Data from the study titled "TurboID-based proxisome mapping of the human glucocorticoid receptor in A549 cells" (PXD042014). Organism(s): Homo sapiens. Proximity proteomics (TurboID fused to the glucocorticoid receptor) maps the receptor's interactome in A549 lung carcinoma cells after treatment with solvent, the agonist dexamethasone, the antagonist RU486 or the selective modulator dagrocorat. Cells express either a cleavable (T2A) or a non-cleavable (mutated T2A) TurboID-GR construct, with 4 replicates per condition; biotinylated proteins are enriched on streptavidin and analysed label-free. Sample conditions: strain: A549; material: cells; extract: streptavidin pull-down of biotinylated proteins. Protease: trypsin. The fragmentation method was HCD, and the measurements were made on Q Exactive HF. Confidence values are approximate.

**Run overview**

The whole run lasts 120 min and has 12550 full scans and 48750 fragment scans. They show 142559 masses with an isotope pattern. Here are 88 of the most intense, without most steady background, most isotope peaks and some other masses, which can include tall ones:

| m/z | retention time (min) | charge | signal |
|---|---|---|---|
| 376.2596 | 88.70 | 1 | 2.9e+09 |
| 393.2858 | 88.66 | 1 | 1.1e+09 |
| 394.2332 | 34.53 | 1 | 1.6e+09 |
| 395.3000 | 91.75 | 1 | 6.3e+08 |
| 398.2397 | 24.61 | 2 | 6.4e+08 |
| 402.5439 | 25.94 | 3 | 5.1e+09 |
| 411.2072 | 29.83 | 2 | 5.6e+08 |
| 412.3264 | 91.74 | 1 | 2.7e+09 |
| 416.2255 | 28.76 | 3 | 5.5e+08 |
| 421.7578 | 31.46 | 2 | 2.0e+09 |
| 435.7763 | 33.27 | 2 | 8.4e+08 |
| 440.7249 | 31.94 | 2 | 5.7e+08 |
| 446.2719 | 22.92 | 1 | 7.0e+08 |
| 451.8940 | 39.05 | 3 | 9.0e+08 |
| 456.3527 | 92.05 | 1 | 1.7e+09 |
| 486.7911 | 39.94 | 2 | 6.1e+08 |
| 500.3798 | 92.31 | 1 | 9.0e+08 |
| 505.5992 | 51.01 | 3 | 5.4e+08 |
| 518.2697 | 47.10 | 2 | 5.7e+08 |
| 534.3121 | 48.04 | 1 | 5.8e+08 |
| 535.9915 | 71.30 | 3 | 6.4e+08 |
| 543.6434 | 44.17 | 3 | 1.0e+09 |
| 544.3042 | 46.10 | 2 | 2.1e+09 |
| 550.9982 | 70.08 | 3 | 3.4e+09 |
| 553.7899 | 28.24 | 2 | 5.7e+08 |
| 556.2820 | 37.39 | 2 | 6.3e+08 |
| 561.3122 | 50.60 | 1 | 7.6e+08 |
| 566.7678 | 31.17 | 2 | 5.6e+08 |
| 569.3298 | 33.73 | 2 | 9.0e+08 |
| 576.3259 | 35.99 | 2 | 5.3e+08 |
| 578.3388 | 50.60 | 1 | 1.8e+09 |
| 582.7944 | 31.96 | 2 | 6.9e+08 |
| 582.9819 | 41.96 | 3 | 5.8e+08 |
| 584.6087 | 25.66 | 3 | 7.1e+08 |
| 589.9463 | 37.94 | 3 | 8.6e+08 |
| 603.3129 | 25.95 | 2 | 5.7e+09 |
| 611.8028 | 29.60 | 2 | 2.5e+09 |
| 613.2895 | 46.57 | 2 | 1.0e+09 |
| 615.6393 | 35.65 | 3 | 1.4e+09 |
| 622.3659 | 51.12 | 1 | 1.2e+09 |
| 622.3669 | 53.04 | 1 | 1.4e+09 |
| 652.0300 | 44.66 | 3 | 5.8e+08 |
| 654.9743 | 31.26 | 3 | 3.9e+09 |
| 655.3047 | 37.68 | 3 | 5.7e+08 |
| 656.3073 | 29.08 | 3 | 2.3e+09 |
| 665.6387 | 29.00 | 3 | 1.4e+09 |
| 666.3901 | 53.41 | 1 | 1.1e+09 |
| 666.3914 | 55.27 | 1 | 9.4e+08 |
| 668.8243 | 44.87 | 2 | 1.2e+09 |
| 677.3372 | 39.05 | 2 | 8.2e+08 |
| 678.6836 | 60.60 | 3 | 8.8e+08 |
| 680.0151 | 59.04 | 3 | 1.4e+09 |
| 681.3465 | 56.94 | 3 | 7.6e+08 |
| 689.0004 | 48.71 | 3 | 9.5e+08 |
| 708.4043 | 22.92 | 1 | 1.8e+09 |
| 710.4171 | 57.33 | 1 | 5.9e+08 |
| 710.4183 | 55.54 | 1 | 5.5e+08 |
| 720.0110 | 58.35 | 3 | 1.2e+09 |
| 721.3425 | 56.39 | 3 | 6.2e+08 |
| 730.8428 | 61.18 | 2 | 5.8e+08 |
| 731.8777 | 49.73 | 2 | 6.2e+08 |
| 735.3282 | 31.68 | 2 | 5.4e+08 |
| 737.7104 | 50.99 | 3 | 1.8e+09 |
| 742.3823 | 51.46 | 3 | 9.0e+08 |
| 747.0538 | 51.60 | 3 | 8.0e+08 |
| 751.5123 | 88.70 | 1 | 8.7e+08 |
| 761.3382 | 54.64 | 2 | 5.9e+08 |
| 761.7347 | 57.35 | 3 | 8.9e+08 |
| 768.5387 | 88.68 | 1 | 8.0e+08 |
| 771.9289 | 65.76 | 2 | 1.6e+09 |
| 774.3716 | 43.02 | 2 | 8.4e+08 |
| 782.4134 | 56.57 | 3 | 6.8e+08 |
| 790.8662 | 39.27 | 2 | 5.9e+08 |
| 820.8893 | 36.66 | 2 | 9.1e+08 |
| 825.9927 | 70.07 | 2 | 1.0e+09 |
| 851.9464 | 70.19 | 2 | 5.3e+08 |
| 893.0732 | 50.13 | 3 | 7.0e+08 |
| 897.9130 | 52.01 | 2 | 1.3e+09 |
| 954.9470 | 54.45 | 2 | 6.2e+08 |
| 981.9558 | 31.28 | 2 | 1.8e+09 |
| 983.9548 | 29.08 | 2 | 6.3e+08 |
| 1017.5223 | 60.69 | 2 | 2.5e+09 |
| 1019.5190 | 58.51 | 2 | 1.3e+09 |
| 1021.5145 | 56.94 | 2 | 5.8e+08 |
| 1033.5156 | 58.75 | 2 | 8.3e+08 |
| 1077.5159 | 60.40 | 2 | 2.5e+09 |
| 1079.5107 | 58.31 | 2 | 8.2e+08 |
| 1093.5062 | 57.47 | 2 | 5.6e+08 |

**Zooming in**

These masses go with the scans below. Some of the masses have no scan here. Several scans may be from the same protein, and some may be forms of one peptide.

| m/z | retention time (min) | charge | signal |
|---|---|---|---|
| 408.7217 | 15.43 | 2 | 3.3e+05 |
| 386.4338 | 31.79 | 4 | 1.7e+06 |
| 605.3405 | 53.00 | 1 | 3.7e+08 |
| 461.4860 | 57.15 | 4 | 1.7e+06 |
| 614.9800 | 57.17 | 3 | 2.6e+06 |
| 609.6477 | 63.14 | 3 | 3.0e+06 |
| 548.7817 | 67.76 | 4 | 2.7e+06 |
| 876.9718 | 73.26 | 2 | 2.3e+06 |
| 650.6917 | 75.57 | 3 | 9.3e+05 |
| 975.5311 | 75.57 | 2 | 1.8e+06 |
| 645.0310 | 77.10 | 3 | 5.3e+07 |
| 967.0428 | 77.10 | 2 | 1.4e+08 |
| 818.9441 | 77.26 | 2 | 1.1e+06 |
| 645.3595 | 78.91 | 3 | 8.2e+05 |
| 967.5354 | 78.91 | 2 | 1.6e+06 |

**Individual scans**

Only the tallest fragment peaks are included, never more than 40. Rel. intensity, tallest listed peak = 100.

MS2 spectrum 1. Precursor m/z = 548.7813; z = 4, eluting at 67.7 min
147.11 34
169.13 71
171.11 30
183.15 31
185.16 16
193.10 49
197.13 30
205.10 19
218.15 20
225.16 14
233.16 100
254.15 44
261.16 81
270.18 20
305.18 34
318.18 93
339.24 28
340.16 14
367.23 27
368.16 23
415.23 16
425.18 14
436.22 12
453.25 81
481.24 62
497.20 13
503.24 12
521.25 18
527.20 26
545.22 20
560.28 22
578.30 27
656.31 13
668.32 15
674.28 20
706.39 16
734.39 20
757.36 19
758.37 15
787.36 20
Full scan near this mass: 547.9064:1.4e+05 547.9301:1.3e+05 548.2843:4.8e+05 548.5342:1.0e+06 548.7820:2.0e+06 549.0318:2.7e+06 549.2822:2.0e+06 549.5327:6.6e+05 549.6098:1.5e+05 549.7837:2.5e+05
Proposed sequence: IFGYPVGIVGNNGVLFSESAK + an aluminium ion in place of three protons (+23.958 Da) (site open) - 90%
Ions assigned: a2 233.16 | b3 318.18 | b2 261.16 | a4 453.25 | internal PV-CO 169.13 | b4 481.24 | internal PVG 254.15 | y3 305.18 | y1 147.11 | internal PV 197.13 | internal GI 171.11 | b5 578.30 | internal PVGI 367.23 | y5-H2O 527.20 | internal FGY 368.16 | b5-H2O 560.28 | y6-H2O 674.28 | b7 734.39 | y7-H2O 787.36 | y2 218.15 | y5 545.22 | internal VGI 270.18 | internal FG 205.10 | y15++ 758.37

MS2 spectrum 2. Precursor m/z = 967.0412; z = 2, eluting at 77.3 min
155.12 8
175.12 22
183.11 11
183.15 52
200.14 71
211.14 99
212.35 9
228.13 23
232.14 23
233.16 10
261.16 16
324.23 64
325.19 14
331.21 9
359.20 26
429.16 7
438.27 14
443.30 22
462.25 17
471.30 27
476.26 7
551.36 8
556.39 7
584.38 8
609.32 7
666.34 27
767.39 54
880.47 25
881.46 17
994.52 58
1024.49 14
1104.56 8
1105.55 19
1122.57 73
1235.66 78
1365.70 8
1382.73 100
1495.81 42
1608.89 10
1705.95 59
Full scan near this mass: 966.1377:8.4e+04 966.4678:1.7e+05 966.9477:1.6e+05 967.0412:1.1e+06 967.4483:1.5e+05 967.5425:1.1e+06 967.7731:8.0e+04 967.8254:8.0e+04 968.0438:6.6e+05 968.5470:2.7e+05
Proposed sequence: NIPLLFLQNITGFMVGR - 99%
Ions assigned: y12 1382.73 | internal IP 211.14 | y11 1235.66 | y10 1122.57 | a2 200.14 | internal IPL 324.23 | y15 1705.95 | y9 994.52 | y7 767.39 | internal IP-CO 183.15 | y13 1495.81 | internal PLLF 471.30 | y6 666.34 | y8 880.47 | y2 232.14 | b2 228.13 | y1 175.12 | y10-NH3 1105.55 | y4 462.25 | internal LF 261.16 | b4 438.27 | b3 325.19 | y14 1608.89 | internal LF-CO 233.16 | y3 331.21 | internal PLLFL 584.38 | y12-NH3 1365.70 | y10-H2O 1104.56 | b5 551.36 | y5 609.32

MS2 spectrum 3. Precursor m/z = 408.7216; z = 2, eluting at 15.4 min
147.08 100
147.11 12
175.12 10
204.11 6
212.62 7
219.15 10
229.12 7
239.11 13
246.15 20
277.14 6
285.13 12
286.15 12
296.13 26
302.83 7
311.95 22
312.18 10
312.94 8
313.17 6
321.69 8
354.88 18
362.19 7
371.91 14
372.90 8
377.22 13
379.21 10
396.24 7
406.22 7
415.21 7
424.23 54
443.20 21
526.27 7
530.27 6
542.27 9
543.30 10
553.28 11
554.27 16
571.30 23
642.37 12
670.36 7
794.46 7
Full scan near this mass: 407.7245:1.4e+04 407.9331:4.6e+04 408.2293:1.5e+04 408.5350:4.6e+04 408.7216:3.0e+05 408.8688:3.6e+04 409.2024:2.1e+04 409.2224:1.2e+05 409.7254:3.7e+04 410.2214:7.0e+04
Proposed sequence: KGTHFVQ - 85%
Ions assigned: y1 147.08 | b4 424.23 | internal GTH 296.13 | b5 571.30 | internal GTHF 443.20 | y2 246.15 | b5-NH3 554.27 | internal TH 239.11 | b5++ 286.15 | a6 642.37 | internal HF 285.13 | b5-H2O 553.28 | a5 543.30 | b4-H2O 406.22 | b4++ 212.62 | b6 670.36 | y2-NH3 229.12 | y4 530.27 | b4-NH3++ 204.11

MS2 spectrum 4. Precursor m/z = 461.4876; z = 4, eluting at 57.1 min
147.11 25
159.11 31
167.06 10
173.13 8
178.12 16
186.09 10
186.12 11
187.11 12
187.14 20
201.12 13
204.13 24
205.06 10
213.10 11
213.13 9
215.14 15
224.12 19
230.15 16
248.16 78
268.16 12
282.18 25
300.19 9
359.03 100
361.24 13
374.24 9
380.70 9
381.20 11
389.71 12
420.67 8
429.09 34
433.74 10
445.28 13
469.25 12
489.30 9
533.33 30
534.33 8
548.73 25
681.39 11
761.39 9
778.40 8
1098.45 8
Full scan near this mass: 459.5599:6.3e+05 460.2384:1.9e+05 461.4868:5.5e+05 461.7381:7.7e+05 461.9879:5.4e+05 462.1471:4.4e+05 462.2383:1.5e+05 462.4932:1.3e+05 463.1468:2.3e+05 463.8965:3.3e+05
Proposed sequence: ISVM[Oxidation]GGEQAANVLATITK + an aluminium ion in place of three protons (+23.958 Da) (site open) - 40%
Ions assigned: y2 248.16 | y5 533.33 | b3-H2O 282.18 | y1 147.11 | y2-H2O 230.15 | b2 201.12 | y3 361.24 | b3 300.19 | a2 173.13 | b11 1098.45

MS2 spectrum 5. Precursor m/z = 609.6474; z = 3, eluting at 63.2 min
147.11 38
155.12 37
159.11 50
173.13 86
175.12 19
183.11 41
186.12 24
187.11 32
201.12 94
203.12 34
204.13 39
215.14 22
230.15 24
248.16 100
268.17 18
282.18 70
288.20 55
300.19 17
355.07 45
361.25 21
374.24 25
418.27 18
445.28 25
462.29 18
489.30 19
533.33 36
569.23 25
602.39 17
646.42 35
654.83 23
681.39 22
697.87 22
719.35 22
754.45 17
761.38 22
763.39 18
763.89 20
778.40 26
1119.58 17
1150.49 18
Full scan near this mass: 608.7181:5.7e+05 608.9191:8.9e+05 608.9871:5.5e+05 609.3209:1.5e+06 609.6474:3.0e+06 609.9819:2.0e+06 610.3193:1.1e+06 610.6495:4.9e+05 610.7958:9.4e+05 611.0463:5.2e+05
Proposed sequence: ISVMGGEQAANVLATITK + an aluminium ion in place of three protons (+23.958 Da) (site open) - 40%
Ions assigned: y2 248.16 | b2 201.12 | a2 173.13 | b3-H2O 282.18 | internal SV-CO 159.11 | b2-H2O 183.11 | y1 147.11 | y5 533.33 | y6 646.42 | internal SV 187.11 | y2-H2O 230.15 | internal TI 215.14 | y3 361.25 | y4 462.29 | b3 300.19

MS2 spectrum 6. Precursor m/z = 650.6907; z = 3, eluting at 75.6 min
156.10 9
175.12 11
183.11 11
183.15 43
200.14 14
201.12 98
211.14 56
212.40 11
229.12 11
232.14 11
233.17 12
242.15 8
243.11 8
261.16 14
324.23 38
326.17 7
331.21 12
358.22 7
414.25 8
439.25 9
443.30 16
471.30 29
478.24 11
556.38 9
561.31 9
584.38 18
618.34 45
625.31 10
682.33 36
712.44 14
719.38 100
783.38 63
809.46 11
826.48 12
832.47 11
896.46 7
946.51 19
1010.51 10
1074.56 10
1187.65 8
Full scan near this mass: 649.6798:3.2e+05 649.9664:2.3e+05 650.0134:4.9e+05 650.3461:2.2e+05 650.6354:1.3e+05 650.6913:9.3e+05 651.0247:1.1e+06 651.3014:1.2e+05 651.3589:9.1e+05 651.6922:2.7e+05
Against scan 2, this peptide measures about 16.98 Da heavier. The peaks in common include that scan's y1, y2 and y3.
Proposed sequence: N[Deamidated]IPLLFLQNITGFM[Oxidation]VGR - 98%
Ions assigned: y7-CH4SO 719.38 | a2 201.12 | y7 783.38 | y6-CH4SO 618.34 | internal IPL 324.23 | y6 682.33 | internal PLLF 471.30 | y9-CH4SO 946.51 | internal PLLFL 584.38 | internal PLLFLQ 712.44 | y3 331.21 | y1 175.12 | y4 478.24 | b2 229.12 | y8-CH4SO 832.47 | y2 232.14 | y10-CH4SO 1074.56 | y9 1010.51 | y5 625.31 | b4 439.25 | y5-CH4SO 561.31 | y4-CH4SO 414.25 | y11-CH4SO 1187.65 | b3 326.17 | y8 896.46

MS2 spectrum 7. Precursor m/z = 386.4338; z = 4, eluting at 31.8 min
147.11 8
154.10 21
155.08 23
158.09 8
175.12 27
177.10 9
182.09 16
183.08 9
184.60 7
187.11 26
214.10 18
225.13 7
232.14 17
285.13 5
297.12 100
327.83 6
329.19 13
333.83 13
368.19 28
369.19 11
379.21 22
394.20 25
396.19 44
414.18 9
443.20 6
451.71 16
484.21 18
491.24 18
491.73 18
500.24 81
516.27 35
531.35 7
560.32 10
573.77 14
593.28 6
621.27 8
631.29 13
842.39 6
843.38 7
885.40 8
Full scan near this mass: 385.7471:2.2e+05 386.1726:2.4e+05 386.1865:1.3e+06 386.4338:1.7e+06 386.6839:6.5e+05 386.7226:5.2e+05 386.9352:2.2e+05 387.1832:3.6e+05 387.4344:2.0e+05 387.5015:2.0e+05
Proposed sequence: [Gln->pyro-Glu]-QADVFPDRDHFGR - 99%
Ions assigned: y8++ 500.24 | y4 516.27 | y1 175.12 | y6++ 394.20 | a2 155.08 | y3 379.21 | y8-H2O++ 491.24 | y8-NH3++ 491.73 | internal PDRD 484.21 | y2 232.14 | y7++ 451.71 | y9++ 573.77 | y8+++ 333.83 | y5 631.29 | internal PDR 369.19 | b2 183.08 | internal PDRDH 621.27 | y7-NH3 885.40 | y1-NH3 158.09 | y7-NH3++ 443.20 | internal HF 285.13

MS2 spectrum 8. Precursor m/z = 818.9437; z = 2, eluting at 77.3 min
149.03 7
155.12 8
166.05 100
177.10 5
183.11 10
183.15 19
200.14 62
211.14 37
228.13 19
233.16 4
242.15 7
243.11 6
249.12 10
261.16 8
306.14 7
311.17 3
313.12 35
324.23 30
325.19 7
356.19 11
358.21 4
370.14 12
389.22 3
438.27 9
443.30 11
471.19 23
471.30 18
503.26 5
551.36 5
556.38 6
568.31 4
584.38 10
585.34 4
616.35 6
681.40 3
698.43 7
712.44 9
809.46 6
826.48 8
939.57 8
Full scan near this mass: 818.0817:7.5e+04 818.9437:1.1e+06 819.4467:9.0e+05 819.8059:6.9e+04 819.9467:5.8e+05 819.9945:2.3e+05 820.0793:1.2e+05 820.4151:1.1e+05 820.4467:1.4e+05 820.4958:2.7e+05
Compared with scan 2, this peptide measures about 296.19 Da lighter. Shared peaks include that scan's b2, b3, b4 and b5. Moved by the same mass: that scan's y4 to 166.05 (y1 here), y5 to 313.12 (y2 here), y6 to 370.14 (y3 here), y7 to 471.19 (y4 here).
Proposed sequence: NIPLLFLQNITGFM[Oxidation] - 98%
Ions assigned: y1 166.05 | a2 200.14 | internal IP 211.14 | y2 313.12 | internal IPL 324.23 | y4 471.19 | internal IP-CO 183.15 | b2 228.13 | internal PLLF 471.30 | y3 370.14 | internal LQN 356.19 | internal PLLFL 584.38 | y2-CH4SO 249.12 | internal PLLFLQ 712.44 | b4 438.27 | b8 939.57 | internal LF 261.16 | b6 698.43 | b3 325.19 | internal LQ 242.15 | y3-CH4SO 306.14 | internal QN 243.11 | b5 551.36 | internal FLQN 503.26 | internal LF-CO 233.16 | internal FLQ 389.22 | b6-NH3 681.40

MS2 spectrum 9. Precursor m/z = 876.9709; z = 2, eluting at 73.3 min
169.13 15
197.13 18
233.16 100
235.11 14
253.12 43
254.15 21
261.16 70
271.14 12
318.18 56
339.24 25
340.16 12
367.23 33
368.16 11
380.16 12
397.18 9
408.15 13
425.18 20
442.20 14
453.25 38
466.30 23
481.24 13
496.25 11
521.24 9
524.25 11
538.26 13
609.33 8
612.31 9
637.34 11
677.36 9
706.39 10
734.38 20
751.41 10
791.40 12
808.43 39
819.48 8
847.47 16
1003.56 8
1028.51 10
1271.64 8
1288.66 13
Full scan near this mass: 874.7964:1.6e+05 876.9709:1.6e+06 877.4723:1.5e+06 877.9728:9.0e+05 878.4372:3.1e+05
Compared with scan 1, the neutral mass is about 439.17 Da lighter. Recurring here: scan 1's b2, b3, b4 and b7.
Proposed sequence: IFGYPVGIVGNNGVLFS - 99%
Ions assigned: a2 233.16 | b2 261.16 | b3 318.18 | y2 253.12 | a4 453.25 | internal PVGI 367.23 | internal PVGIV 466.30 | internal PVG 254.15 | b7 734.38 | internal PV 197.13 | b8 847.47 | internal PV-CO 169.13 | y2-H2O 235.11 | b13 1288.66 | b4 481.24 | internal VGN 271.14 | internal FGY 368.16 | a7 706.39 | b6 677.36 | b13-NH3 1271.64 | a8 819.48 | b10 1003.56

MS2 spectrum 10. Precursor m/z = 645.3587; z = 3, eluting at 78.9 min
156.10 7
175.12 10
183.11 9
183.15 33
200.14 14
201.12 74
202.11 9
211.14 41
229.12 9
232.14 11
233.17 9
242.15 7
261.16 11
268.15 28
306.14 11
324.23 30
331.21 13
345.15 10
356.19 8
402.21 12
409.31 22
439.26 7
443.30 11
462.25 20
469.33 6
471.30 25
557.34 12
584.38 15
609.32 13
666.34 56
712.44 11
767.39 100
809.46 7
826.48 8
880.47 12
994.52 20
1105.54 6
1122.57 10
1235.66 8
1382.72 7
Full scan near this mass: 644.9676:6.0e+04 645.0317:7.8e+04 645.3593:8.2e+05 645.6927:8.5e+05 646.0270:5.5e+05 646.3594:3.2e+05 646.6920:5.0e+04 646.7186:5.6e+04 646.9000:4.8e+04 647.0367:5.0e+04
Relative to scan 2, this peptide measures about 0.99 Da heavier. Recurring here: scan 2's y5, y6, y7, y8, y9, y10, y11 and y12. Moved by the same mass: that scan's b2 to 229.12, b4 to 439.26.
Proposed sequence: N[Deamidated]IPLLFLQNITGFMVGR - 95%
Ions assigned: y7 767.39 | a2 201.12 | y6 666.34 | internal IP 211.14 | internal IP-CO 183.15 | internal IPL 324.23 | internal PLLF 471.30 | y9 994.52 | y4 462.25 | internal PLLFL 584.38 | y5 609.32 | y3 331.21 | y8 880.47 | internal TGF 306.14 | y2 232.14 | internal PLLFLQ 712.44 | internal LF 261.16 | y10 1122.57 | y1 175.12 | internal LF-CO 233.17 | b2 229.12 | y11 1235.66 | internal LQN 356.19 | y12 1382.72 | b4 439.26 | internal LQ 242.15 | y10-NH3 1105.54

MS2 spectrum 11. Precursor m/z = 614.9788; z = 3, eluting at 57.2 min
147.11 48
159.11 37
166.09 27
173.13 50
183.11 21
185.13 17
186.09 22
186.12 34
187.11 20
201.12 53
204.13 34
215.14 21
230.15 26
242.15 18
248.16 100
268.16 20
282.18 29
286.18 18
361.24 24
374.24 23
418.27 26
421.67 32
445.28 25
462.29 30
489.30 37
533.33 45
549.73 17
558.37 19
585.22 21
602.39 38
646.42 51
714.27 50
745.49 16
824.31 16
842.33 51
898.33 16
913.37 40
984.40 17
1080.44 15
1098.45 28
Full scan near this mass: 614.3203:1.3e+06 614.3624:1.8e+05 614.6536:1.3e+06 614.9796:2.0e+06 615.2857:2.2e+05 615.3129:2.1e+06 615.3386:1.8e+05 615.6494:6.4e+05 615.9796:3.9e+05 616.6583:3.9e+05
Proposed sequence: ISVM[Oxidation]GGEQAANVLATITK, carrying an aluminium ion in place of three protons (+23.958 Da) at an undetermined site - 90%
Ions assigned: y2 248.16 | b2 201.12 | b8 842.33 | y6 646.42 | a2 173.13 | b7 714.27 | y1 147.11 | y5 533.33 | b9 913.37 | internal SV-CO 159.11 | y4 462.29 | b3-H2O 282.18 | b11 1098.45 | y2-H2O 230.15 | y3 361.24 | internal AN 186.09 | internal TI 215.14 | b2-H2O 183.11 | internal SV 187.11 | internal LAT-H2O 268.16 | internal LAT 286.18 | b10 984.40 | internal LA 185.13 | y7 745.49 | b11-H2O 1080.44

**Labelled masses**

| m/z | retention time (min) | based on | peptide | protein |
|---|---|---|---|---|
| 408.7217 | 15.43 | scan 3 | KGTHFVQ | MCCC2 |
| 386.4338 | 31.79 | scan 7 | [Gln->pyro-Glu]-QADVFPDRDHFGR | MCCC2 |
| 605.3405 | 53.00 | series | probably an ethoxylated polymer, one of a series with steps of C2H4O | - |
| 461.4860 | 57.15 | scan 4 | ISVM[Oxidation]GGEQAANVLATITK with an aluminium ion in place of three protons (+23.958 Da); the site is not settled (only a guess) | MCCC2, if the peptide is right |
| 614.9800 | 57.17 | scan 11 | ISVM[Oxidation]GGEQAANVLATITK with an aluminium ion in place of three protons (+23.958 Da) (unlocalised) | MCCC2 |
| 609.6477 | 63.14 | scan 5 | ISVMGGEQAANVLATITK with an aluminium ion in place of three protons (+23.958 Da); the site is not settled (only a guess) | MCCC2, if the peptide is right |
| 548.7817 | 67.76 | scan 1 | IFGYPVGIVGNNGVLFSESAK plus an aluminium ion in place of three protons (+23.958 Da), site not determined | MCCC2 |
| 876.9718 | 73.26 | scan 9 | IFGYPVGIVGNNGVLFS | MCCC2 |
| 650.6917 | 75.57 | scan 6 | N[Deamidated]IPLLFLQNITGFM[Oxidation]VGR | MCCC2 |
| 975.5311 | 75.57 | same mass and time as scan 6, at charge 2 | N[Deamidated]IPLLFLQNITGFM[Oxidation]VGR | MCCC2 |
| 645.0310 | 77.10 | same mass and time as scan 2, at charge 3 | NIPLLFLQNITGFMVGR | MCCC2 |
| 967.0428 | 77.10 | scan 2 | NIPLLFLQNITGFMVGR | MCCC2 |
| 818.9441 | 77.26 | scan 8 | NIPLLFLQNITGFM[Oxidation] | MCCC2 |
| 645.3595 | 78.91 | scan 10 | N[Deamidated]IPLLFLQNITGFMVGR | MCCC2 |
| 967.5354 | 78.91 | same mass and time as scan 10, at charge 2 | N[Deamidated]IPLLFLQNITGFMVGR | MCCC2 |

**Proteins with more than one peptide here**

- Scans 1, 2, 3, 6, 7, 8, 9, 10 and 11: 7 peptides of Methylcrotonoyl-CoA carboxylase beta chain, mitochondrial (MCCC2, Q9HCC0). These scans cover residues 181-193, 362-389, 395-411 and 470-487 of its 563 residues. Scans 4 and 5 may belong here too.